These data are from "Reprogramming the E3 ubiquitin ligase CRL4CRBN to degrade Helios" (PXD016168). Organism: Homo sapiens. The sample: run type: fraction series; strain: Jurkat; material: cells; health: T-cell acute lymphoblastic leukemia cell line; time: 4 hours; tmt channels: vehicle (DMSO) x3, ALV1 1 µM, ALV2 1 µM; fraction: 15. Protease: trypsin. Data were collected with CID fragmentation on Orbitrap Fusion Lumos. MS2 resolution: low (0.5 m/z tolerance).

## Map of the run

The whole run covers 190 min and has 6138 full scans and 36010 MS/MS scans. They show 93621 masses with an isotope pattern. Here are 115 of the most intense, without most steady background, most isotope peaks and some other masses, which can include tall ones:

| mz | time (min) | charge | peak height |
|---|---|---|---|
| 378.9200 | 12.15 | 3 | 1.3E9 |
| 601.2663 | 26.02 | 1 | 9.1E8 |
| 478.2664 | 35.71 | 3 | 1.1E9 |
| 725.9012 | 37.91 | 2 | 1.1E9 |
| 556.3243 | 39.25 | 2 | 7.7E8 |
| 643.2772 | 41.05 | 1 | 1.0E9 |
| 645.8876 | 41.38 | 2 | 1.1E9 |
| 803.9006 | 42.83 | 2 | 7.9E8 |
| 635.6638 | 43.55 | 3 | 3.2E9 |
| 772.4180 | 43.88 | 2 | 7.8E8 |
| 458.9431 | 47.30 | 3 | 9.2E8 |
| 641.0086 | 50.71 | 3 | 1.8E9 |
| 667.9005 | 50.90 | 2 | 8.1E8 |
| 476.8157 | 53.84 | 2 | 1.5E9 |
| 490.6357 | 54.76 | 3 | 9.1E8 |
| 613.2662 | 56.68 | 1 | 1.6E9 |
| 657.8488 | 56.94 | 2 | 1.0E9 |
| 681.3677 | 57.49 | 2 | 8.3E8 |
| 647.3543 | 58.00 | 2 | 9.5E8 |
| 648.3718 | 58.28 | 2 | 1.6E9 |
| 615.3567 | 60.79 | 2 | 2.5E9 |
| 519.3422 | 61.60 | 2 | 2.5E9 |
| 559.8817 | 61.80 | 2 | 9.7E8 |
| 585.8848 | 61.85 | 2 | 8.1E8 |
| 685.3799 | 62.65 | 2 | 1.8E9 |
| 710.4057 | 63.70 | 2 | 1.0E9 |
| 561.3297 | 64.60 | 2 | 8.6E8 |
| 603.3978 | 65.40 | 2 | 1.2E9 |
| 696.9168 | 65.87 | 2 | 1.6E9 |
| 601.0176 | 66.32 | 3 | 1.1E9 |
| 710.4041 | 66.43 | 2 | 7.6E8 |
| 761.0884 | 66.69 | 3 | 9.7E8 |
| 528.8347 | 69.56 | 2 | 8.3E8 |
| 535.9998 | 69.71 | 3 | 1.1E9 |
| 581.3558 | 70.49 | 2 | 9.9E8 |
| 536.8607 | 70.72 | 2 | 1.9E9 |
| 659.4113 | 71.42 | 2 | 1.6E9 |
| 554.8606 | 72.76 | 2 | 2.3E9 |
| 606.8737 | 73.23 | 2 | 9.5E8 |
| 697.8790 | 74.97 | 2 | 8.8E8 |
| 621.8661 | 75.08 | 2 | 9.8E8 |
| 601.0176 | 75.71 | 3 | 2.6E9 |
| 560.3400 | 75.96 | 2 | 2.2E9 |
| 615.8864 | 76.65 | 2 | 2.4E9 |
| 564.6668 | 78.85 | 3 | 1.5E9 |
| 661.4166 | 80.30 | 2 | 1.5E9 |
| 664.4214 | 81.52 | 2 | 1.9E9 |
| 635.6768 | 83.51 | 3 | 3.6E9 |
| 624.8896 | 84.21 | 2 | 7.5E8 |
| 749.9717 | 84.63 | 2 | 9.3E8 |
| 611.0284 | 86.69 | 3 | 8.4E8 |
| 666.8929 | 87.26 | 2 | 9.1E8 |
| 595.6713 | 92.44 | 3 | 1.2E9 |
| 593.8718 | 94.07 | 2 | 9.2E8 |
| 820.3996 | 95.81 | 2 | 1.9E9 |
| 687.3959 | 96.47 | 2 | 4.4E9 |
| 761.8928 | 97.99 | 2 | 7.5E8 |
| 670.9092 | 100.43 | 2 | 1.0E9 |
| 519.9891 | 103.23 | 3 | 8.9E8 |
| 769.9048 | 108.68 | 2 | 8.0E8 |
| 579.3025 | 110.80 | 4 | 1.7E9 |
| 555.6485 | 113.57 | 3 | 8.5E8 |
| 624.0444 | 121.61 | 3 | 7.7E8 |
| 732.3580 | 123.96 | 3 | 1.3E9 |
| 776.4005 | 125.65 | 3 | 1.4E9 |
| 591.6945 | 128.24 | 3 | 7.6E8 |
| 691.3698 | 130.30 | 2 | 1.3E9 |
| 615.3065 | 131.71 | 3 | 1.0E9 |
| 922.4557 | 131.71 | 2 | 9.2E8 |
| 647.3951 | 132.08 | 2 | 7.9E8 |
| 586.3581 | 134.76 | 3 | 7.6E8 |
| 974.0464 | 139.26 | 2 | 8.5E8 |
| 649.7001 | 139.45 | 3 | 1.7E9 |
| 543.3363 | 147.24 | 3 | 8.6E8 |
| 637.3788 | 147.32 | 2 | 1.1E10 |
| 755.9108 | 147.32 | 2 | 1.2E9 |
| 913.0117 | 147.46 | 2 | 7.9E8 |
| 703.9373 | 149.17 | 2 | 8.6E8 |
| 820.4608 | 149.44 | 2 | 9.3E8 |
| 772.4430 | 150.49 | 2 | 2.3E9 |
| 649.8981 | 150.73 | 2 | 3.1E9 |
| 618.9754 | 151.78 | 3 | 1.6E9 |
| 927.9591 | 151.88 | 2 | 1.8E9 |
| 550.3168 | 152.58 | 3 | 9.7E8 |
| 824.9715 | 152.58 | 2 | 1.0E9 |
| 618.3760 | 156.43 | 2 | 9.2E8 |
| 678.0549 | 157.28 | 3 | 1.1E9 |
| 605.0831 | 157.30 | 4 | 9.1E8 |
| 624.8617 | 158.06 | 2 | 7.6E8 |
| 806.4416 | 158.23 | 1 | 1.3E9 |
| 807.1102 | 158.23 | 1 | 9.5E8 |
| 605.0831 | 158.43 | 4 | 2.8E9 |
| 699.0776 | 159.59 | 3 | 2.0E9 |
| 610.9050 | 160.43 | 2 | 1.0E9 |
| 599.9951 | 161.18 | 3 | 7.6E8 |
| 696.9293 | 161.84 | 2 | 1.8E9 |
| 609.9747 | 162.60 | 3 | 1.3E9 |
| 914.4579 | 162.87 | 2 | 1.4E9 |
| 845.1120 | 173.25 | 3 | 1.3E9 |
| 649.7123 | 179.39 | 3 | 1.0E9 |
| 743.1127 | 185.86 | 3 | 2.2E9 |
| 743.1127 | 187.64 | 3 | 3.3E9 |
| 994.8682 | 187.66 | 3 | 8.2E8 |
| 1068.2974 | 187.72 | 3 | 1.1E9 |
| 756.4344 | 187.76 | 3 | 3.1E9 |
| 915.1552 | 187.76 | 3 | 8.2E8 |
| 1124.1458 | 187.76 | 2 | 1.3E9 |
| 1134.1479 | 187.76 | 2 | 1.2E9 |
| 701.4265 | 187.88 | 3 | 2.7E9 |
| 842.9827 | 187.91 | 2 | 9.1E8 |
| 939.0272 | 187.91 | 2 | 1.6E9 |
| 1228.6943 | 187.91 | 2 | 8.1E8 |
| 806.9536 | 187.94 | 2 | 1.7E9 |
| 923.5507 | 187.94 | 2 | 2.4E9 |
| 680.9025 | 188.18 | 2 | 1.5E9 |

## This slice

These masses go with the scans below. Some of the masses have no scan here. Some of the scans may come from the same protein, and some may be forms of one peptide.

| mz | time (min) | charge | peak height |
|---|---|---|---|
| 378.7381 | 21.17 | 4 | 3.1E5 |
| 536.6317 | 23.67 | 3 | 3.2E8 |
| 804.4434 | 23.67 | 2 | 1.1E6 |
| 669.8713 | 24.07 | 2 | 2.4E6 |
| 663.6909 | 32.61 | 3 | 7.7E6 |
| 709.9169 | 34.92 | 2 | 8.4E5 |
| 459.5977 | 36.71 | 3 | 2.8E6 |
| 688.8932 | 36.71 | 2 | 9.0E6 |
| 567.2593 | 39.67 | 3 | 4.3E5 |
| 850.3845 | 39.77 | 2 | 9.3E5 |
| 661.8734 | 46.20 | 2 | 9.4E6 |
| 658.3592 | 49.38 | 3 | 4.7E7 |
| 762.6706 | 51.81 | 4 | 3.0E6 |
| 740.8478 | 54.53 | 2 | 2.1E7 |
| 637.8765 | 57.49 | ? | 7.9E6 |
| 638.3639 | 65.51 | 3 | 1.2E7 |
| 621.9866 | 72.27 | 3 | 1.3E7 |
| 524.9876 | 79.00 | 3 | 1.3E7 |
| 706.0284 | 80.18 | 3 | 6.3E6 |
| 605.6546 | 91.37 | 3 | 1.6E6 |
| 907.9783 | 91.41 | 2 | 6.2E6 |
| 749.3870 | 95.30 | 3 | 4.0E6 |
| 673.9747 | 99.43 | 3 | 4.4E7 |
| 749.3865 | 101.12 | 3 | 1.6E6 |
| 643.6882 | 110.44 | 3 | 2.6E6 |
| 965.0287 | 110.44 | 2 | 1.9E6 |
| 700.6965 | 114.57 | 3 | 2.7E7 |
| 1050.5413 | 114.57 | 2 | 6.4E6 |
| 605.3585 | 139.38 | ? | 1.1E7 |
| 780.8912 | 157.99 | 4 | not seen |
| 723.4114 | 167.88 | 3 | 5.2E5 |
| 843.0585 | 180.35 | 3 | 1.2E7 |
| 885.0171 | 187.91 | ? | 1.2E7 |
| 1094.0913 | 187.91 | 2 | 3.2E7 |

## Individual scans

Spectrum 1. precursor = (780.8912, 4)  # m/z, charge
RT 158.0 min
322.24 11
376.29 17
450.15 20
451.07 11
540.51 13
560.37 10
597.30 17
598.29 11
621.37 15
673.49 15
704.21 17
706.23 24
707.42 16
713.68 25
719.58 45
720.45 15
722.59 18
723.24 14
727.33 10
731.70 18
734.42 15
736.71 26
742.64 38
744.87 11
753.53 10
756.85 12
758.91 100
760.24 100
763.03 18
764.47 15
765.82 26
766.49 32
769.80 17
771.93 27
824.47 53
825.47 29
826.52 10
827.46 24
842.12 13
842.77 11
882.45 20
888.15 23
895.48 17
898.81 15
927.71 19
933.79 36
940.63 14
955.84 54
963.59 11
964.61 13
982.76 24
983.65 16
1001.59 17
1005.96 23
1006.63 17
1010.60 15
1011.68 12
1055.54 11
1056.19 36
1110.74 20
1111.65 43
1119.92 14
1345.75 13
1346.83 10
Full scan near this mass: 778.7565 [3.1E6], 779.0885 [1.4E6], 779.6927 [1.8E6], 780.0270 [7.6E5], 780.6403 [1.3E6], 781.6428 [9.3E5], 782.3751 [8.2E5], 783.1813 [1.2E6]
Peak labels: none
Leading candidate: not identified

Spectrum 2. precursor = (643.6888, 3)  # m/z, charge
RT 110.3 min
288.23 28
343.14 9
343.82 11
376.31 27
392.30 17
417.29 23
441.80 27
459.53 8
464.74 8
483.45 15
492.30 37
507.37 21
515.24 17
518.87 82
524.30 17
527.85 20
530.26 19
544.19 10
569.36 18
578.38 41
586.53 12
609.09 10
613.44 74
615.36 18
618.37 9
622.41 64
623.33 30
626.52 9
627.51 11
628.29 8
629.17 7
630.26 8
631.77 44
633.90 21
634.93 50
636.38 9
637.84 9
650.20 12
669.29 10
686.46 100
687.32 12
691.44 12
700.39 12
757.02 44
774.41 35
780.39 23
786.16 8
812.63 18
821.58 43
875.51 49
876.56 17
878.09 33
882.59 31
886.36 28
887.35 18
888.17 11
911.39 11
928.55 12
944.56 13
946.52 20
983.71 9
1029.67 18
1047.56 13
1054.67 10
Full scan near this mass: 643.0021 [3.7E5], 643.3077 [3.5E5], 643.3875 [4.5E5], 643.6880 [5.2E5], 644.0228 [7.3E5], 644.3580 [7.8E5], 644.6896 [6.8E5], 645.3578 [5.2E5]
Peak labels: y2 = 288.23; y3 = 417.29; b8-H2O 2+ = 483.45; b8 2+ = 492.30; b9-H2O 2+ = 518.87; y9 2+ = 524.30; b9 2+ = 527.85; y4 = 530.26; b10-H2O 2+ = 569.36; b10 2+ = 578.38; b4 = 615.36; y11 2+ = 622.41; b11-H2O 2+ = 633.90; precursor-H2O 3+ = 637.84; b5 = 686.46; b5 isotope = 687.32; b12-H2O 2+ = 691.44; b12 2+ = 700.39; b13 2+ = 757.02; y6 = 774.41; b14-H2O 2+ = 812.63; b14 2+ = 821.58; y7 = 875.51; y7 isotope = 876.56; b15 2+ = 878.09; b7 = 882.59; y8 = 946.52; b8 = 983.71; y9 = 1047.56; b9 = 1054.67
Leading candidate: [+229.1629]-GISQAPVTATEDLEIR (0.99)
Source protein: AarF domain-containing protein kinase 1 (ADCK1, Q86TW2)

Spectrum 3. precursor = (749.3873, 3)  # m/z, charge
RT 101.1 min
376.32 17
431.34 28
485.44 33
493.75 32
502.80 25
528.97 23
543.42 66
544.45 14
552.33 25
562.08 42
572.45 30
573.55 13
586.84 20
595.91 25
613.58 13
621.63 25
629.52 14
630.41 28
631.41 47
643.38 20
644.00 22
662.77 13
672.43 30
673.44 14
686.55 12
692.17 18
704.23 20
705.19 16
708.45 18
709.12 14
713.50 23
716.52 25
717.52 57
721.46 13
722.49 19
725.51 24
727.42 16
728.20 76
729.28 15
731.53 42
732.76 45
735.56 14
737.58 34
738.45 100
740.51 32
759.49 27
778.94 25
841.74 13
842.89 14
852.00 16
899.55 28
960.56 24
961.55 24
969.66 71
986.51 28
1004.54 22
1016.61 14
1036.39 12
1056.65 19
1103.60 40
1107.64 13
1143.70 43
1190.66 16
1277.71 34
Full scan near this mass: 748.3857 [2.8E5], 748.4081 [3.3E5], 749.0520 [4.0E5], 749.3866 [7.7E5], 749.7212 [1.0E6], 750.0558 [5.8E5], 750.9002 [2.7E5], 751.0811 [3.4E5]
Peak labels: y3 = 431.34; y8 2+ = 485.44; y9 2+ = 528.97; y10 2+ = 572.45; b9-H2O 2+ = 586.84; b9 2+ = 595.91; b10-H2O 2+ = 630.41; y5 = 631.41; y13 2+ = 722.49; b12-H2O 2+ = 735.56; y6 = 759.49; b14 2+ = 852.00; b6-H2O or b15-H2O 2+ = 899.55; y8 = 969.66; b7-H2O = 986.51; b7 = 1004.54; y9 = 1056.65; b8 = 1103.60; y10 = 1143.70; b9 = 1190.66; b10 = 1277.71
Leading candidate: [+229.1629]-ETIDN[+0.9840]NSVSSPLQSLQQR (0.50); alternatively [+229.1629]-ETIDNN[+0.9840]SVSSPLQSLQQR (0.45)
Positional isomers that this scan does not fully resolve.
Source protein: Eukaryotic translation initiation factor 3 subunit E (EIF3E, P60228)

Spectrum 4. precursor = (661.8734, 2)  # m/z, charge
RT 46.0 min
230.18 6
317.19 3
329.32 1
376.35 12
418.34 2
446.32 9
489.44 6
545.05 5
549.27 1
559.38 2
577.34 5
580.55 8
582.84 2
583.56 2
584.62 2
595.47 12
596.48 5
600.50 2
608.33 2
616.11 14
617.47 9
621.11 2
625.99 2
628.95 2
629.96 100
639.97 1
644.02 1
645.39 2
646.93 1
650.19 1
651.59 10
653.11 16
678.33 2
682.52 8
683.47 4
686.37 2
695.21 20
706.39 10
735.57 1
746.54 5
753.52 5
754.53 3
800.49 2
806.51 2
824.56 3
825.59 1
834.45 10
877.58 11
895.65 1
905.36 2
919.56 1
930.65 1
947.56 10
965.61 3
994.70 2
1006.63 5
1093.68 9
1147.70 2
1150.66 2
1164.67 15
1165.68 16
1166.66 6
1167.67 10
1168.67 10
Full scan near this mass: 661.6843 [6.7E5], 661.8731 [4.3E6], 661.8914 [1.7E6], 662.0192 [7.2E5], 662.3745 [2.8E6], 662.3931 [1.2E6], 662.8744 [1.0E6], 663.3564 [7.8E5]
Peak labels: b1 = 317.19; y1 = 376.35; a2 = 418.34; b2 = 446.32; y2 = 489.44; b3 = 577.34; y3 = 617.47; precursor-H2O 2+ = 653.11; a4 = 678.33; b4 = 706.39; y4 = 746.54; b5 = 834.45; y5 = 877.58; b6 = 947.56; y6 = 1006.63
Leading candidate: [+229.1629]-SEMEQLK[+229.1629] (0.99)
Source protein: Centromere-associated protein E (CENPE, Q02224) (or a close relative)

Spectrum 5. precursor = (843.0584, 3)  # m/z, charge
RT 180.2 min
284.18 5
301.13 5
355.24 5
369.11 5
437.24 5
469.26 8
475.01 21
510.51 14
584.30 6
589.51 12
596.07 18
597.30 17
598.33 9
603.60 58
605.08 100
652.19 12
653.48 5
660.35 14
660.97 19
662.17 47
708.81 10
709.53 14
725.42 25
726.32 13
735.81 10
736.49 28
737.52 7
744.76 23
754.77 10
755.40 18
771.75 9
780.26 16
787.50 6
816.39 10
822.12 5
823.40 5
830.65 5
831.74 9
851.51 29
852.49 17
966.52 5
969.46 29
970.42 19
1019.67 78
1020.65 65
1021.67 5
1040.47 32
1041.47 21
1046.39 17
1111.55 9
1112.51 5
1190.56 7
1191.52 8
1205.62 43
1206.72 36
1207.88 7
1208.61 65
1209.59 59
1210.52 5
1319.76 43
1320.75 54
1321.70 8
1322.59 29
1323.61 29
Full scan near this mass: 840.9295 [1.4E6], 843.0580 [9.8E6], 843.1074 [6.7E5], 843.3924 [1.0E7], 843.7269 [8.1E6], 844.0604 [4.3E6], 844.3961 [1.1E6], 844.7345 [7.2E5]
Peak labels: y3 = 437.24; b6 2+ = 475.01; b7 2+ = 510.51; b3 = 589.51; y4 = 597.30; y4 isotope = 598.33; b8 2+ = 603.60; y10 2+ = 605.08; b9 2+ = 660.35; y11 2+ = 662.17; b10 2+ = 708.81; y5 = 725.42; y5 isotope = 726.32; b4 = 736.49; b4 isotope = 737.52; b11 2+ = 744.76; y12 2+ = 754.77; b12 2+ = 780.26; y6-NH3 = 823.40; b5 = 851.51; b5 isotope = 852.49; y7 = 969.46; y7 isotope = 970.42; b7 = 1019.67; b7 isotope = 1020.65; y8 = 1040.47; y8 isotope = 1041.47; b16 2+ = 1046.39; y9 = 1111.55; y9 isotope = 1112.51; y10-H2O = 1190.56; y10-NH3 = 1191.52; b8 = 1205.62; b8 isotope = 1206.72; y10 = 1208.61; y10 isotope = 1209.59; b9 = 1319.76; y11 = 1322.59; y11 isotope = 1323.61
Leading candidate: [+229.1629]-VFLM[+15.9949]DPAWNPAAEDQC[+57.0215]FDR (0.99)
Source protein: Helicase-like transcription factor (HLTF, Q14527)

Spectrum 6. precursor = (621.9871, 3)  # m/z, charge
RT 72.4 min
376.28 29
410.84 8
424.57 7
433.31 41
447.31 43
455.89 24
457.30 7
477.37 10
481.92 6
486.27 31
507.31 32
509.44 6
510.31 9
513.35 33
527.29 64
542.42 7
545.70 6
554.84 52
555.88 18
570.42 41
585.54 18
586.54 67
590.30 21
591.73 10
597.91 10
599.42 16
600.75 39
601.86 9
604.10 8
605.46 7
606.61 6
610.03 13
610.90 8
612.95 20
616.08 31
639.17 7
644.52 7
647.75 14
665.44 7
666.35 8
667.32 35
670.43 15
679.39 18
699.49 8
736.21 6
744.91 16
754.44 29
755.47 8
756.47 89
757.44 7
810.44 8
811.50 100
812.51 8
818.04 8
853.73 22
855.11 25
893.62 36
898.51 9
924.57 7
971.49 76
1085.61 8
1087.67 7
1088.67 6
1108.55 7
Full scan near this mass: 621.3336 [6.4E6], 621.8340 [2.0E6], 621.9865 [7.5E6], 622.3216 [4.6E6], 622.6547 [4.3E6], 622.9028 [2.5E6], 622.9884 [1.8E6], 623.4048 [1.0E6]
Peak labels: y1 = 376.28; b6 2+ = 447.31; b3 = 457.30; y6-H2O 2+ = 477.37; y6 2+ = 486.27; y2 = 507.31; b7 2+ = 527.29; a4 = 542.42; y7 2+ = 554.84; b4 = 570.42; b9-H2O 2+ = 590.30; b9 2+ = 599.42; precursor-H2O 3+ = 616.08; y8 2+ = 647.75; y3 = 667.32; b10-H2O 2+ = 670.43; b10 2+ = 679.39; b11 2+ = 744.91; y4 = 754.44; y4 isotope = 755.47; b5 = 756.47; b5 isotope = 757.44; y5 = 811.50; y5 isotope = 812.51; b6 = 893.62; y6 = 971.49; y7 = 1108.55
Leading candidate: [+229.1629]-AVGIWHC[+57.0215]GSC[+57.0215]MK[+229.1629] (0.99)
Source protein: Large ribosomal subunit protein eL43 (RPL37A, P61513)

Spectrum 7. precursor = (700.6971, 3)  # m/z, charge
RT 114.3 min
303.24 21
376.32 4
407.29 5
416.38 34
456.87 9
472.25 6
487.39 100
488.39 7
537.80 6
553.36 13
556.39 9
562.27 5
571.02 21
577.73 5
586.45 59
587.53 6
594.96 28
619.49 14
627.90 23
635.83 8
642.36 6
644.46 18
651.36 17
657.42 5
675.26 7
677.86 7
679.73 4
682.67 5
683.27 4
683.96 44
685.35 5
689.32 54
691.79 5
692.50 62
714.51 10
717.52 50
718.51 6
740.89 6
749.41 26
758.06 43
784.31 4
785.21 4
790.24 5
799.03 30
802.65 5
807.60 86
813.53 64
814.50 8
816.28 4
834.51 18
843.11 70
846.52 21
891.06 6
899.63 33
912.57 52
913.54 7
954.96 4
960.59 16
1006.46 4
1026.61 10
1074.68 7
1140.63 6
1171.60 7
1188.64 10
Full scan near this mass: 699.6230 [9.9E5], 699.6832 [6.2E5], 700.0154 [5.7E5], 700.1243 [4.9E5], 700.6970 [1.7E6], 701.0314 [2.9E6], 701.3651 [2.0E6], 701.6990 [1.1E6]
Peak labels: y2 = 303.24; y3 = 416.38; b6 2+ = 456.87; y4 = 487.39; y4 isotope = 488.39; y9 2+ = 537.80; b2 = 556.39; b8 2+ = 571.02; y5 = 586.45; y5 isotope = 587.53; y10 2+ = 594.96; b9 2+ = 627.90; y11 2+ = 644.46; b3 = 657.42; b10 2+ = 692.50; b4 = 714.51; y6 = 717.52; y6 isotope = 718.51; b11 2+ = 758.06; b12 2+ = 807.60; b5 = 813.53; b5 isotope = 814.50; b13 2+ = 843.11; y7 = 846.52; b14 2+ = 899.63; b6 = 912.57; b6 isotope = 913.54; y8 = 960.59; b7 = 1026.61; y9 = 1074.68; b8 = 1140.63; y10-NH3 = 1171.60; y10 = 1188.64
Leading candidate: [+229.1629]-YYTGVVNNNEMVALQR (0.99)
Source protein: Helicase-like transcription factor (HLTF, Q14527)

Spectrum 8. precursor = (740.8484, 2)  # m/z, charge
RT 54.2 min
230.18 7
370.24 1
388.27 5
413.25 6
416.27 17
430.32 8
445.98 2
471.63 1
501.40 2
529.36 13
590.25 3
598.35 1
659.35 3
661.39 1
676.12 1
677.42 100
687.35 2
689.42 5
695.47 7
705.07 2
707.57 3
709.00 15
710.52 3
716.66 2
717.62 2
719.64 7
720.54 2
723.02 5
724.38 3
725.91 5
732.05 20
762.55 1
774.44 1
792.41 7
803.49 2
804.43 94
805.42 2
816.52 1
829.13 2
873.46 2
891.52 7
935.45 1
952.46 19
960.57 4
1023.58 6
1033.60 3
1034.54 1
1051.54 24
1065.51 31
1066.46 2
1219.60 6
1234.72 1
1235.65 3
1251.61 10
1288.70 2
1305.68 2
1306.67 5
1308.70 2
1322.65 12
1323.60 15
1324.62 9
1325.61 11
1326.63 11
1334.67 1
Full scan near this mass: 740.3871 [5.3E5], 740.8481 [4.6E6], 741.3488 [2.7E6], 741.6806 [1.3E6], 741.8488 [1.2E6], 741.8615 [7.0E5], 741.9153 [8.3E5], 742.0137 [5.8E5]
Peak labels: y4-NH3 = 413.25; b1 = 416.27; y4 = 430.32; a2 = 501.40; b2 = 529.36; y5 = 590.25; y6-H2O = 659.35; a3 = 661.39; y6 = 677.42; b3 = 689.42; precursor-H2O 2+ = 732.05; y7-H2O = 774.44; y7 = 792.41; b4 = 804.43; b4 isotope = 805.42; b5-H2O = 873.46; b5 = 891.52; y8 = 952.46; a6 = 1023.58; b6-H2O = 1033.60; b6-H2O isotope = 1034.54; b6 = 1051.54; y9 = 1065.51; y9 isotope = 1066.46; b8 = 1219.60; b9 = 1306.67
Leading candidate: [+229.1629]-WLC[+57.0215]DSC[+57.0215]PASR (0.99)
Source protein: Neurobeachin-like protein 2 (NBEAL2, Q6ZNJ1)

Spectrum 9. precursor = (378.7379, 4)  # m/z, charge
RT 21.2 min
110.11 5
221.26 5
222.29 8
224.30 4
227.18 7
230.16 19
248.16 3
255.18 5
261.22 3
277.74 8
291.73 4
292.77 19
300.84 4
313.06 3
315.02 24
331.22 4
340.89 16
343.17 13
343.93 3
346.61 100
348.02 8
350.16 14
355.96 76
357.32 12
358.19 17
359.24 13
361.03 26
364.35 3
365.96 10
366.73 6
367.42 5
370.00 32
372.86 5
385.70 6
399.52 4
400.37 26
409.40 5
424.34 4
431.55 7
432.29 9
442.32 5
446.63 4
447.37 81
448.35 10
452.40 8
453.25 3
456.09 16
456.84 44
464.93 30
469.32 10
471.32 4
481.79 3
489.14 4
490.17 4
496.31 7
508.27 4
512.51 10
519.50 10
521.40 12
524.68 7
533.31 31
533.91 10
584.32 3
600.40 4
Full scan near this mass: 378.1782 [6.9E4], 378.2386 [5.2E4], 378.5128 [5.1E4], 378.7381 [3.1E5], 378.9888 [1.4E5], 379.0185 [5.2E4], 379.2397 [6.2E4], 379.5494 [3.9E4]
Peak labels: imm(H) = 110.11; y3 2+ = 292.77; b7 3+ = 355.96; y1-H2O = 358.19; y5 2+ = 400.37; y2 = 447.37; y2 isotope = 448.35; y6 2+ = 456.84; b6 2+ = 464.93; b2 = 471.32; y7 2+ = 521.40; b7 2+ = 533.31; y3 = 584.32; b3 = 600.40
Leading candidate: K[+229.1629]IEISQHAK[+229.1629] (0.55); alternatively [+229.1629]-KIEISQHAK[+229.1629] (0.25)
Positional isomers that this scan does not fully resolve.
Source protein: Large ribosomal subunit protein eL43 (RPL37A, P61513), if the peptide is right

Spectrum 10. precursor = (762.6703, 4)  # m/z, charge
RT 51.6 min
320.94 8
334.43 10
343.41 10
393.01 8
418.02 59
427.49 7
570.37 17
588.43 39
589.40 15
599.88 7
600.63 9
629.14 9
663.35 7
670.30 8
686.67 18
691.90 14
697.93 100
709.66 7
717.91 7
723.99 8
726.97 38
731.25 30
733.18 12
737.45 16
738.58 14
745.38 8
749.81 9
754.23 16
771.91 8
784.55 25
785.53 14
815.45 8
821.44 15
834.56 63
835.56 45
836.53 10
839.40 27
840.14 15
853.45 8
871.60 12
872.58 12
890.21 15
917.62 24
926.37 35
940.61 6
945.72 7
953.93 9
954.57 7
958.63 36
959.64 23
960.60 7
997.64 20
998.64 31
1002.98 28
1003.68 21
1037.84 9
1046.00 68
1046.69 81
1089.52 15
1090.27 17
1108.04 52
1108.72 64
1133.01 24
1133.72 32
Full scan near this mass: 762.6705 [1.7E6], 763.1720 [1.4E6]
Peak labels: y5 2+ = 320.94; y7 2+ = 418.02; b4-H2O = 570.37; b4 = 588.43; b4 isotope = 589.40; y11 2+ = 599.88; y6 = 737.45; b6 = 784.55; b6 isotope = 785.53; y7 = 834.56; y15 2+ = 839.40; b7 = 871.60; b8-H2O = 940.61; y17 2+ = 953.93; b8 = 958.63; b8 isotope = 959.64; b18 2+ = 1002.98; y19 2+ = 1046.00; y20 2+ = 1089.52; b20 2+ = 1108.04; y21 2+ = 1133.01
Leading candidate: [+229.1629]-VGTTPVSSPSQTPRPQPGPIPPHTQVR (0.90)
Source protein: Neurobeachin-like protein 2 (NBEAL2, Q6ZNJ1)

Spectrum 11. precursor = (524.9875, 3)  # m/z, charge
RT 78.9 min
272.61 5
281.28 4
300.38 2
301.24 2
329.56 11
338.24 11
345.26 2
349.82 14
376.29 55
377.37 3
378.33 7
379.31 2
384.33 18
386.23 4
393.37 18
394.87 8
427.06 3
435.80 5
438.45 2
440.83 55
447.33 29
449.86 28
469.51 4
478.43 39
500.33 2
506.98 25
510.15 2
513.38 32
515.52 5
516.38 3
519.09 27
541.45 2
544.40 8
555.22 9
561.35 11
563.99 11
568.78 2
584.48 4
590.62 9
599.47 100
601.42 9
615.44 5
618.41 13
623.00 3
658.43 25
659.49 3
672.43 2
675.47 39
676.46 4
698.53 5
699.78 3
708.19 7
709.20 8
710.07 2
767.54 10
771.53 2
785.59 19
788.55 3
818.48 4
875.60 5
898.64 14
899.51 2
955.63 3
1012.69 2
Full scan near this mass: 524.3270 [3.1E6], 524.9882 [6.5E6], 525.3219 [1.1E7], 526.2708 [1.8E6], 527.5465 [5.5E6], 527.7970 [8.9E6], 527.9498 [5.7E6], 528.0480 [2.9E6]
Peak labels: y5 2+ = 338.24; b4 2+ = 349.82; y1 = 376.29; y1 isotope = 377.37; b5-H2O 2+ = 384.33; b5 2+ = 393.37; y6 2+ = 394.87; b6-H2O 2+ = 440.83; y2 = 447.33; b6 2+ = 449.86; b7 2+ = 478.43; b8 2+ = 506.98; precursor-H2O 3+ = 519.09; y3-NH3 = 544.40; y3 = 561.35; b9 2+ = 563.99; b3 = 584.48; b10-H2O 2+ = 590.62; b10 2+ = 599.47; y4-NH3 = 601.42; y4 = 618.41; y5-NH3 = 658.43; y5-NH3 isotope = 659.49; y5 = 675.47; y5 isotope = 676.46; b4 = 698.53; b5-H2O = 767.54; y6-NH3 = 771.53; b5 = 785.59; y6 = 788.55; y7 = 875.60; b6 = 898.64; b6 isotope = 899.51; b7 = 955.63; b8 = 1012.69
Leading candidate: [+229.1629]-ILQNSLGGNAK[+229.1629] (0.99)
Source protein: Centromere-associated protein E (CENPE, Q02224)

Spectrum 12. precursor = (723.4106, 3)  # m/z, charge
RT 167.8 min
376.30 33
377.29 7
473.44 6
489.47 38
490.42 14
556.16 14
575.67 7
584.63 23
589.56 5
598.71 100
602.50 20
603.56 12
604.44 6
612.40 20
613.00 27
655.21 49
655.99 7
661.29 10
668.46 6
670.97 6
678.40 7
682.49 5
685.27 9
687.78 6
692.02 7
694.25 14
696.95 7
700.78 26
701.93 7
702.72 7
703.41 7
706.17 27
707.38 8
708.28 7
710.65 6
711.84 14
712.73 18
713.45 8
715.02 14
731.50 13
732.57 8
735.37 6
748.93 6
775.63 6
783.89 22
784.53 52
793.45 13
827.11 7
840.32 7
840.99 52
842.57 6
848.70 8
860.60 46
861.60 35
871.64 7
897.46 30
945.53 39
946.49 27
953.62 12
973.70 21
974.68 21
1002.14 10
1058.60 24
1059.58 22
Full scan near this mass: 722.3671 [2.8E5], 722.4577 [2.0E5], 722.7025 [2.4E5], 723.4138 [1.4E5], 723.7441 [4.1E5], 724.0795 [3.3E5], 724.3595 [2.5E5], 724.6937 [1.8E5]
Peak labels: y1 = 376.30; y1 isotope = 377.29; y2 = 489.47; y2 isotope = 490.42; y7 2+ = 556.16; b8 2+ = 598.71; y3 = 602.50; y8 2+ = 612.40; b9 2+ = 655.21; b4-NH3 = 682.49; y4 = 731.50; y4 isotope = 732.57; y5-H2O = 842.57; y5 = 860.60; b6 = 945.53; b6 isotope = 946.49; y6 = 973.70; b7 = 1058.60
Leading candidate: [+229.1629]-LNQNMDLHIEEILK[+229.1629] (0.99)
Source protein: Centromere-associated protein E (CENPE, Q02224)

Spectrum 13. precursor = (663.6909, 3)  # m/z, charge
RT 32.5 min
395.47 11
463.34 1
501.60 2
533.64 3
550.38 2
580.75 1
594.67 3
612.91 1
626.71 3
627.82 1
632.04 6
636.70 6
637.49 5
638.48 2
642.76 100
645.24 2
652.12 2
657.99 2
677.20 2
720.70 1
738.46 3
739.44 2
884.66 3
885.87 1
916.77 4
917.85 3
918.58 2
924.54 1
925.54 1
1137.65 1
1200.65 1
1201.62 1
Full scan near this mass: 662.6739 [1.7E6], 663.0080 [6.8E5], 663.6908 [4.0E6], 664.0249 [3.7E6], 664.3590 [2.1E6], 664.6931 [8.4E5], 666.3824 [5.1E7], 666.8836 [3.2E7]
Peak labels: b3 2+ = 395.47; b5 2+ = 533.64; y3 = 550.38; b6 2+ = 626.71; y5 = 738.46; y5 isotope = 739.44; y6 = 924.54; y8 = 1200.65
Leading candidate: [+229.1629]-K[+229.1629]SDM[+15.9949]EWTSSSK[+229.1629] (0.99)
Source protein: Helicase-like transcription factor (HLTF, Q14527)

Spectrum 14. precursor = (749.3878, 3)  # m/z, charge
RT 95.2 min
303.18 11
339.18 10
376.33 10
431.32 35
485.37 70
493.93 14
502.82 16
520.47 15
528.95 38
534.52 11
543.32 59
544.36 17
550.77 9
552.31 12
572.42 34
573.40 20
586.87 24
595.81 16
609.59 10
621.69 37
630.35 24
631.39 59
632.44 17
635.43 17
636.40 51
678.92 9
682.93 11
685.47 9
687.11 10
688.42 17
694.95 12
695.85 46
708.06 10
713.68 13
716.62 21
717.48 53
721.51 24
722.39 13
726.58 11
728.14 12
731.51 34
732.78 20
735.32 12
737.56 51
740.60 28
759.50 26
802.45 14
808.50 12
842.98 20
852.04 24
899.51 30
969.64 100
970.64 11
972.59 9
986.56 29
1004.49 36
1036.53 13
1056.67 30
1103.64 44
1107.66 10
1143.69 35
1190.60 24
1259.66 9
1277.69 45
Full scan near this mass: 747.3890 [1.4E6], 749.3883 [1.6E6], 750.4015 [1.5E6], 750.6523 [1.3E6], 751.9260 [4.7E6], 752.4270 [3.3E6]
Peak labels: y2 = 303.18; y3 = 431.32; y8 2+ = 485.37; y9 2+ = 528.95; y4 = 544.36; y10 2+ = 572.42; b9-H2O 2+ = 586.87; b9 2+ = 595.81; y11 2+ = 621.69; b10-H2O 2+ = 630.35; y5 = 631.39; y5 isotope = 632.44; b11-H2O 2+ = 678.92; b4 = 688.42; y6 = 759.50; b5 = 802.45; b13 2+ = 808.50; b14-H2O 2+ = 842.98; b14 2+ = 852.04; b6-H2O or b15-H2O 2+ = 899.51; y8 = 969.64; y8 isotope = 970.64; b16 2+ = 972.59; b7-H2O = 986.56; b7 = 1004.49; b17 2+ = 1036.53; y9 = 1056.67; b8 = 1103.64; y10 = 1143.69; b9 = 1190.60; b10-H2O = 1259.66; b10 = 1277.69
Leading candidate: [+229.1629]-ETIDNN[+0.9840]SVSSPLQSLQQR (0.70); alternatively [+229.1629]-ETIDN[+0.9840]NSVSSPLQSLQQR (0.25)
Positional isomers that this scan does not fully resolve.
Source protein: Eukaryotic translation initiation factor 3 subunit E (EIF3E, P60228)

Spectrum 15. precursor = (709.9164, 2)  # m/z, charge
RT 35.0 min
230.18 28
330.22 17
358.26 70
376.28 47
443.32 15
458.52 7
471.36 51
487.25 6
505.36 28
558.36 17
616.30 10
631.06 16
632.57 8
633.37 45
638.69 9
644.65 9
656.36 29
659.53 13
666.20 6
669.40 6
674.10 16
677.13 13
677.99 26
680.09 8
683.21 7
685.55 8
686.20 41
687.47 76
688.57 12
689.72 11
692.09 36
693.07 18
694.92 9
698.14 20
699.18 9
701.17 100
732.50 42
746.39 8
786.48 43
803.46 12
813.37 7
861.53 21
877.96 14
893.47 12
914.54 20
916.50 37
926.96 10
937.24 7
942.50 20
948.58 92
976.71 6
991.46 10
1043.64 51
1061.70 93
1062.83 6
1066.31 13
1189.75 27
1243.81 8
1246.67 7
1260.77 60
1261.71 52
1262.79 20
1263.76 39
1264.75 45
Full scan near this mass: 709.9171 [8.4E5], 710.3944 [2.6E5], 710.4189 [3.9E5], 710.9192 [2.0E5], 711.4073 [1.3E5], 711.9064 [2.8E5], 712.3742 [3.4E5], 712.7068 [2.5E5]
Peak labels: a1 = 330.22; b1 = 358.26; y1 = 376.28; a2 = 443.32; b2 = 471.36; y2-H2O = 487.25; y2 = 505.36; b3 = 558.36; y3-NH3 = 616.30; y3 = 633.37; b4-H2O = 669.40; b4 = 687.47; b4 isotope = 688.57; precursor-H2O 2+ = 701.17; y4 = 732.50; b5 = 786.48; y5 = 861.53; b6 = 914.54; y6 = 948.58; b7 = 1043.64; y7 = 1061.70; y7 isotope = 1062.83
Leading candidate: [+229.1629]-QISEVQEK[+229.1629] (0.99)
Source protein: Centromere-associated protein E (CENPE, Q02224)

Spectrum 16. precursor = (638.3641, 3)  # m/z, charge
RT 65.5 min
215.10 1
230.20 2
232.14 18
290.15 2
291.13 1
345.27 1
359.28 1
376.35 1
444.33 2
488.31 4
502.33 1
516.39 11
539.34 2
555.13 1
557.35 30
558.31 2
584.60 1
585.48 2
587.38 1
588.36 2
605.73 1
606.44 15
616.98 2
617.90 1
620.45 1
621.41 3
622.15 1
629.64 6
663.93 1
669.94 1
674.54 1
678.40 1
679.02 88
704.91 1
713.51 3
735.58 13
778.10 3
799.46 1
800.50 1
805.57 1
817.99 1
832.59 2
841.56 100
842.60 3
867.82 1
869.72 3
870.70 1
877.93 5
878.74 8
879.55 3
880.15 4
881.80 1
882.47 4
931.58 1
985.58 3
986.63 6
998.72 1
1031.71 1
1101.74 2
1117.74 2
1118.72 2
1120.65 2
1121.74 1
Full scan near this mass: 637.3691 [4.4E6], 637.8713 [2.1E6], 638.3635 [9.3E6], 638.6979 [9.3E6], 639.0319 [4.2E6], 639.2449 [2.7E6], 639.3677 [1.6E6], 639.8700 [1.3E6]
Peak labels: y2 = 232.14; b2 = 488.31; b5 2+ = 516.39; y5-H2O = 539.34; y5 = 557.35; y5 isotope = 558.31; b7 2+ = 621.41; b8 2+ = 679.02; y11 2+ = 713.51; b9 2+ = 735.58; y12 2+ = 778.10; b11-H2O 2+ = 832.59; b11 2+ = 841.56; y8 = 882.47
Leading candidate: [+229.1629]-EEVSK[+229.1629]PLDIPDGR (0.99)
Source protein: Glucocorticoid-induced transcript 1 protein (GLCCI1, Q86VQ1)

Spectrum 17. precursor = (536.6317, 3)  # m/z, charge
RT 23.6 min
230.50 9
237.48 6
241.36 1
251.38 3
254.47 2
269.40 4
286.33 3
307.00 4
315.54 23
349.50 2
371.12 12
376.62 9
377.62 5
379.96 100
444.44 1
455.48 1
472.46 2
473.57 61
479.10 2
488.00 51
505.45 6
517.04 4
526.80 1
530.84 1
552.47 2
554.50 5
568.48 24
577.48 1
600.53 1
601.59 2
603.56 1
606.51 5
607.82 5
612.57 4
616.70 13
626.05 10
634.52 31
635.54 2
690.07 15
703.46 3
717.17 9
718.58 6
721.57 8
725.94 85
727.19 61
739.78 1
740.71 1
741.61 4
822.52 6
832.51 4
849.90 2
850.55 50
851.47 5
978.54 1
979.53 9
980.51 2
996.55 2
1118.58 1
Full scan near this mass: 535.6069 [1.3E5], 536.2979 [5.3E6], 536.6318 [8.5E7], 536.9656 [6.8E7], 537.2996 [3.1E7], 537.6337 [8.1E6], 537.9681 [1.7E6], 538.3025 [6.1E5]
Peak labels: y2 2+ = 237.48; y3 2+ = 315.54; y4-H2O 2+ = 371.12; y1 = 376.62; y4 2+ = 379.96; y2 = 473.57; y6-H2O 2+ = 479.10; y6 2+ = 488.00; b2 = 505.45; y7 2+ = 552.47; b7 2+ = 568.48; a3 = 606.51; y3-NH3 = 612.57; y8 2+ = 616.70; b3 = 634.52; b3 isotope = 635.54; b4-H2O = 703.46; b4 = 721.57; y4-NH3 = 741.61; b5-H2O = 832.51; b5 = 850.55; b5 isotope = 851.47; b6 = 979.53; b6 isotope = 980.51
Leading candidate: [+229.1629]-FQESEERPK[+229.1629] (0.99)
Source protein: Heat shock 70 kDa protein 4 (HSPA4, P34932)

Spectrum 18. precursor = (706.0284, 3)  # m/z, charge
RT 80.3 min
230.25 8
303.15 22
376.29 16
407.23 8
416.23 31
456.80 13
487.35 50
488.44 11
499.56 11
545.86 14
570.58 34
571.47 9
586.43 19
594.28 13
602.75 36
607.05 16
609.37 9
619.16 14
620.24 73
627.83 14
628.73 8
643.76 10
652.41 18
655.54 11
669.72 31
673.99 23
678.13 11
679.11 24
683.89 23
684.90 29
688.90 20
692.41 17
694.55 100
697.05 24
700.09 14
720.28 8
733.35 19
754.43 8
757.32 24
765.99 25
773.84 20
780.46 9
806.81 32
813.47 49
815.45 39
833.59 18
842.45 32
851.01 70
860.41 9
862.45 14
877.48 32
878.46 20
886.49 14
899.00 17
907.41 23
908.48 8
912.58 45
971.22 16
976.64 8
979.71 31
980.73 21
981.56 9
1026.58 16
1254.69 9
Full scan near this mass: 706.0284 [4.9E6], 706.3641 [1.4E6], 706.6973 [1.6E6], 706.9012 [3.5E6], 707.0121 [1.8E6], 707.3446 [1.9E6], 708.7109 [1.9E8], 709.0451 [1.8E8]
Compared with scan 7, this peptide measures about 15.99 Da heavier. The peaks in common include that scan's b7, b8 2+, b9 2+, b10 2+, y2, y3, y4 and y5. Shifted by that mass, divided by the ion's charge: scan 7's b11 2+ to 765.99, b12 2+ to 815.45, b13 2+ to 851.01, b14 2+ to 907.41, y6 to 733.35.
Peak labels: y2 = 303.15; y3 = 416.23; y4 = 487.35; y4 isotope = 488.44; y9 2+ = 545.86; b8 2+ = 570.58; y5 = 586.43; y10 2+ = 602.75; b9 2+ = 627.83; y11 2+ = 652.41; b10 2+ = 692.41; precursor-H2O 3+ = 700.09; y6 = 733.35; b11 2+ = 765.99; b5 = 813.47; b12 2+ = 815.45; b13 2+ = 851.01; y7 = 862.45; b14 2+ = 907.41; b6 = 912.58; y8 = 976.64; b7 = 1026.58; b9 = 1254.69
Leading candidate: [+229.1629]-YYTGVVNNNEM[+15.9949]VALQR (0.99)
Source protein: Helicase-like transcription factor (HLTF, Q14527)

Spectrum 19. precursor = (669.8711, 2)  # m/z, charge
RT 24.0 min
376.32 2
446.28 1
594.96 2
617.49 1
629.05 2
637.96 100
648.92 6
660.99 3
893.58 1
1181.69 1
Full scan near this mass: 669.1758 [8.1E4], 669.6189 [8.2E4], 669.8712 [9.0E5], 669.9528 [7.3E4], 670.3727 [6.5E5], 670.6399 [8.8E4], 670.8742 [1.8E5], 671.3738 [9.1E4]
Compared with scan 4, the neutral mass is about 16.00 Da heavier. The peaks in common include scan 4's b2, y1 and y3.
Peak labels: y1 = 376.32; b2 = 446.28; y3 = 617.49; precursor-H2O 2+ = 660.99
Leading candidate: [+229.1629]-SEM[+15.9949]EQLK[+229.1629] (0.90)
Source protein: Centromere-associated protein E (CENPE, Q02224) (or a close relative)

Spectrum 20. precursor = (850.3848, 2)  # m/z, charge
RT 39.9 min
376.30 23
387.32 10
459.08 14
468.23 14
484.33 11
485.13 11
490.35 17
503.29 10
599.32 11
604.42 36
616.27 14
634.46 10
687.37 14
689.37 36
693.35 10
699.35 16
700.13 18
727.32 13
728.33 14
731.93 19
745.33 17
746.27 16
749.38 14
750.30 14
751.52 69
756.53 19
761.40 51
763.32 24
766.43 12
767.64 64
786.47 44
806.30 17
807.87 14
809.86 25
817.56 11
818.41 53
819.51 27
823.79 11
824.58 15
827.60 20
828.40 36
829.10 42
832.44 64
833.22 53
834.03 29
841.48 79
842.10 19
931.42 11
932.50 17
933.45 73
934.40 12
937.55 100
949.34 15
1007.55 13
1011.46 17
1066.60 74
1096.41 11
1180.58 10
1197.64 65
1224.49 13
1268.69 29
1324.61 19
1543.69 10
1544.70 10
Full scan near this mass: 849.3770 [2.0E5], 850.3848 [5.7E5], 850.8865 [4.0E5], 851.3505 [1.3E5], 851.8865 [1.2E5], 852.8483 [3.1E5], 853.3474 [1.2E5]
Peak labels: y1 = 376.30; y2 = 490.35; b5 = 503.29; y7 2+ = 599.32; y3 = 604.42; b6-H2O = 616.27; b6 = 634.46; y9 2+ = 699.35; b7-H2O = 745.33; y4 = 751.52; y10 2+ = 756.53; b7 = 763.32; precursor-H2O 2+ = 841.48; b8-H2O = 931.42; b8-NH3 = 932.50; y5 = 937.55; b8 = 949.34; y6 = 1066.60; b9 = 1096.41; y7-NH3 = 1180.58; y7 = 1197.64; y8 = 1268.69; b11 = 1324.61
Leading candidate: STNEAMEWM[+15.9949]NNK[+229.1629] (0.99)
Source protein: Heat shock 70 kDa protein 4 (HSPA4, P34932)

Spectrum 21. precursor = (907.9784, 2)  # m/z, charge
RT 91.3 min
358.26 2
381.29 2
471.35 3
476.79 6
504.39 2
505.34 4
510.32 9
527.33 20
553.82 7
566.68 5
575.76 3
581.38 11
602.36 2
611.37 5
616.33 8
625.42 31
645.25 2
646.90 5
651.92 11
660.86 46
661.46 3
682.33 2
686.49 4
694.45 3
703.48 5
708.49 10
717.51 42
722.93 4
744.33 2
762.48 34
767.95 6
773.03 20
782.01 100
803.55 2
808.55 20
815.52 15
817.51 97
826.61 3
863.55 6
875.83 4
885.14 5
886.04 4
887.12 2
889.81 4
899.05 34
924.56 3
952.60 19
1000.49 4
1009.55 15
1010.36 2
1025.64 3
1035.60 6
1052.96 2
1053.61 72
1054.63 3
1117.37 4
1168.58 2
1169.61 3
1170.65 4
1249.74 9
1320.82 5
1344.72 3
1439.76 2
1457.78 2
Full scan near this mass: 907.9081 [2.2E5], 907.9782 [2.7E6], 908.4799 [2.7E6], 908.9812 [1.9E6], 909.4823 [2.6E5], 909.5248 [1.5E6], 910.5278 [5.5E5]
Peak labels: b1 = 358.26; b2 = 471.35; b7 2+ = 527.33; b9 2+ = 625.42; b10-H2O 2+ = 651.92; b10 2+ = 660.86; b4 = 686.49; b11-H2O 2+ = 708.49; b11 2+ = 717.51; y7 = 762.48; b12-H2O 2+ = 773.03; b12 2+ = 782.01; b13-H2O 2+ = 808.55; b5 = 815.52; b13 2+ = 817.51; y8 = 863.55; precursor-H2O 2+ = 899.05; a6 = 924.56; b6 = 952.60; y9 = 1000.49; a7 = 1025.64; b7-H2O = 1035.60; b7 = 1053.61; b7 isotope = 1054.63; b9 = 1249.74; b10 = 1320.82; y12 = 1344.72; y13-H2O = 1439.76; y13 = 1457.78
Leading candidate: [+229.1629]-QISQEHTPVALEAY (0.99)
Source protein: Serine/threonine-protein phosphatase 2A 65 kDa regulatory subunit A beta isoform (PPP2R1B, P30154)

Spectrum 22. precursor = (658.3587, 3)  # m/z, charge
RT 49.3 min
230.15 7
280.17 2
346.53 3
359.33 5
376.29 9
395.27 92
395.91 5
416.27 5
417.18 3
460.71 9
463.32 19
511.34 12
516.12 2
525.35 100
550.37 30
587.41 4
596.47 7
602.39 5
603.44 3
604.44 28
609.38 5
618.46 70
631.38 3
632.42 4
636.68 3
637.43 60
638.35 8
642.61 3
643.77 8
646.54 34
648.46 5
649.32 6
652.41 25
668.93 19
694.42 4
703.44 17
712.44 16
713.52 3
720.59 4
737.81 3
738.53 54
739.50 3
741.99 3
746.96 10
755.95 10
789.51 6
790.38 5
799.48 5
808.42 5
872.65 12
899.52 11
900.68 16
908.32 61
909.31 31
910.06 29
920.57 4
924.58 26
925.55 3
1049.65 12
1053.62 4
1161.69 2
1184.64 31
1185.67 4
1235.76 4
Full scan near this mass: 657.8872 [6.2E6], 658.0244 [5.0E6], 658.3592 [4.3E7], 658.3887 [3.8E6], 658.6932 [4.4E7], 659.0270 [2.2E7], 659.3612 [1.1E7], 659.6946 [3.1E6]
Against scan 13, the neutral mass is about 16.00 Da lighter. The peaks in common include that scan's b3 2+, y3, y5 and y6. Moved by the same mass, divided by the ion's charge: scan 13's b5 2+ to 525.35, b6 2+ to 618.46, y8 to 1184.64.
Peak labels: y1-NH3 = 359.33; y1 = 376.29; b3 2+ = 395.27; b4 2+ = 460.71; y2 = 463.32; b5 2+ = 525.35; y3 = 550.37; b1 = 587.41; b6-H2O 2+ = 609.38; b6 2+ = 618.46; y4 = 637.43; y4 isotope = 638.35; a2 = 646.54; precursor-H2O 3+ = 652.41; b7 2+ = 668.93; b8-H2O 2+ = 703.44; b8 2+ = 712.44; y5 = 738.53; y5 isotope = 739.50; b9-H2O 2+ = 746.96; b9 2+ = 755.95; b3 = 789.51; b10 2+ = 799.48; b4 = 920.57; y6 = 924.58; y6 isotope = 925.55; b5 = 1049.65; y7 = 1053.62; y8 = 1184.64; y8 isotope = 1185.67; b6 = 1235.76
Leading candidate: [+229.1629]-K[+229.1629]SDMEWTSSSK[+229.1629] (0.99)
Source protein: Helicase-like transcription factor (HLTF, Q14527)

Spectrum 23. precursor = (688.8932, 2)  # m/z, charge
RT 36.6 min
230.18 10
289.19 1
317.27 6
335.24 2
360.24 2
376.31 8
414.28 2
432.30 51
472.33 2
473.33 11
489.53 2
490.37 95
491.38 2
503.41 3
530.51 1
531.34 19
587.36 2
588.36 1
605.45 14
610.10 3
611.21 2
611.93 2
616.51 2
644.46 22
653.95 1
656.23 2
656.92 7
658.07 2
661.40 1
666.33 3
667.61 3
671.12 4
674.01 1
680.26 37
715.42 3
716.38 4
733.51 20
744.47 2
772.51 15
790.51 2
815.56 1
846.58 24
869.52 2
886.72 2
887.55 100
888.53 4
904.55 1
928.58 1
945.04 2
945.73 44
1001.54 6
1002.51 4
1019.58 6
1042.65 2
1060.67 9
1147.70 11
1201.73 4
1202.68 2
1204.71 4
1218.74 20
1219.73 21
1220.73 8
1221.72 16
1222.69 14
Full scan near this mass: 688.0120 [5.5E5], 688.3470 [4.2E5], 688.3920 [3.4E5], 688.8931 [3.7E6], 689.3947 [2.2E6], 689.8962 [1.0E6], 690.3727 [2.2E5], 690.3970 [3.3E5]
Peak labels: b1 = 317.27; y1 = 376.31; b2-H2O = 414.28; b2 = 432.30; y2-H2O = 472.33; y2-NH3 or y6 2+ = 473.33; y2 = 490.37; y2 isotope = 491.38; a3 = 503.41; b3 = 531.34; y3 = 605.45; a4 = 616.51; b4 = 644.46; precursor-H2O 2+ = 680.26; y4-H2O = 715.42; y4-NH3 = 716.38; y4 = 733.51; a5 = 744.47; b5 = 772.51; y5 = 846.58; b6-H2O = 869.52; b6 = 887.55; b6 isotope = 888.53; y6 = 945.73; b7 = 1001.54; b7 isotope = 1002.51; y7-H2O = 1042.65; y7 = 1060.67
Leading candidate: [+229.1629]-SDVLQDNK[+229.1629] (0.99)
Source protein: Mediator of RNA polymerase II transcription subunit 17 (MED17, Q9NVC6)

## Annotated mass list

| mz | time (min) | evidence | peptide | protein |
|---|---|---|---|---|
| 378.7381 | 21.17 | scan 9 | K[+229.1629]IEISQHAK[+229.1629] (uncertain) | RPL37A, if the peptide is right |
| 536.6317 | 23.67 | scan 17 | [+229.1629]-FQESEERPK[+229.1629] | HSPA4 |
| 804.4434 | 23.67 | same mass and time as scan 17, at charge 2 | [+229.1629]-FQESEERPK[+229.1629] | HSPA4 |
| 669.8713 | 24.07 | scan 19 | [+229.1629]-SEM[+15.9949]EQLK[+229.1629] | CENPE (or a close relative) |
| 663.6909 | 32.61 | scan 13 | [+229.1629]-K[+229.1629]SDM[+15.9949]EWTSSSK[+229.1629] | HLTF |
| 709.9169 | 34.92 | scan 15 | [+229.1629]-QISEVQEK[+229.1629] | CENPE |
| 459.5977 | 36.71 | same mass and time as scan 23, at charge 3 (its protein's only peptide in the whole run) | [+229.1629]-SDVLQDNK[+229.1629] | MED17 (rests on one peptide) |
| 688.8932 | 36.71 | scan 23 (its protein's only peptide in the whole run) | [+229.1629]-SDVLQDNK[+229.1629] | MED17 (rests on one peptide) |
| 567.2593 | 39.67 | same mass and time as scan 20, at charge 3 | STNEAMEWM[+15.9949]NNK[+229.1629] | HSPA4 |
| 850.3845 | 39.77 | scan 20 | STNEAMEWM[+15.9949]NNK[+229.1629] | HSPA4 |
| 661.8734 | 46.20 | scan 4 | [+229.1629]-SEMEQLK[+229.1629] | CENPE (or a close relative) |
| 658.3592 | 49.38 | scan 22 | [+229.1629]-K[+229.1629]SDMEWTSSSK[+229.1629] | HLTF |
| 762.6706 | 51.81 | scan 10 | [+229.1629]-VGTTPVSSPSQTPRPQPGPIPPHTQVR | NBEAL2 |
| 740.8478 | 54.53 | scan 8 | [+229.1629]-WLC[+57.0215]DSC[+57.0215]PASR | NBEAL2 |
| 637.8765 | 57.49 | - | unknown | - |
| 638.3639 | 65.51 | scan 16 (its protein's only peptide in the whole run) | [+229.1629]-EEVSK[+229.1629]PLDIPDGR | GLCCI1 (rests on one peptide) |
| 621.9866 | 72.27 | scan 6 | [+229.1629]-AVGIWHC[+57.0215]GSC[+57.0215]MK[+229.1629] | RPL37A |
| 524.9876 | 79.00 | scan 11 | [+229.1629]-ILQNSLGGNAK[+229.1629] | CENPE |
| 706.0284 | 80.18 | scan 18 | [+229.1629]-YYTGVVNNNEM[+15.9949]VALQR | HLTF |
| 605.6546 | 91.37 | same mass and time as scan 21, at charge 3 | [+229.1629]-QISQEHTPVALEAY | PPP2R1B |
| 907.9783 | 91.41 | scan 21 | [+229.1629]-QISQEHTPVALEAY | PPP2R1B |
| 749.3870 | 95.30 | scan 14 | [+229.1629]-ETIDNN[+0.9840]SVSSPLQSLQQR (site uncertain) | EIF3E |
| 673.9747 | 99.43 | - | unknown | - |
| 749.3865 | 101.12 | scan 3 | [+229.1629]-ETIDN[+0.9840]NSVSSPLQSLQQR (site uncertain) | EIF3E |
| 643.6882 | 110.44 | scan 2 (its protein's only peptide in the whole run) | [+229.1629]-GISQAPVTATEDLEIR | ADCK1 (rests on one peptide) |
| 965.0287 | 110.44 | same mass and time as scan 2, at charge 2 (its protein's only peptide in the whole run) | [+229.1629]-GISQAPVTATEDLEIR | ADCK1 (rests on one peptide) |
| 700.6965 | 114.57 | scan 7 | [+229.1629]-YYTGVVNNNEMVALQR | HLTF |
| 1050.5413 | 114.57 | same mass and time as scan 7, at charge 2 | [+229.1629]-YYTGVVNNNEMVALQR | HLTF |
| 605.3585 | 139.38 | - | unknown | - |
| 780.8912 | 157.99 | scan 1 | unknown | - |
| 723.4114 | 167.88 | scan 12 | [+229.1629]-LNQNMDLHIEEILK[+229.1629] | CENPE |
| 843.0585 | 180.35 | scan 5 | [+229.1629]-VFLM[+15.9949]DPAWNPAAEDQC[+57.0215]FDR | HLTF |
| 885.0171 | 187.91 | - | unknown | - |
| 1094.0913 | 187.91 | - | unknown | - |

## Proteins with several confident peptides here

- Scans 4, 11, 12, 15 and 19: 4 peptides of Centromere-associated protein E (CENPE, Q02224). These scans cover residues 291-301, 1539-1546, 1847-1853 and 2231-2244 of its 2701 residues. 1 of the peptides could also come from a close relative.
- Scans 5, 7, 13, 18 and 22: 3 peptides of Helicase-like transcription factor (HLTF, Q14527). These scans cover residues 72-87, 824-834 and 927-945 of its 1009 residues.
- Scans 8 and 10: 2 peptides of Neurobeachin-like protein 2 (NBEAL2, Q6ZNJ1). These scans cover residues 477-486 and 2006-2032 of its 2754 residues.
- Scans 17 and 20: 2 peptides of Heat shock 70 kDa protein 4 (HSPA4, P34932). These scans cover residues 689-697 and 737-748 of its 840 residues.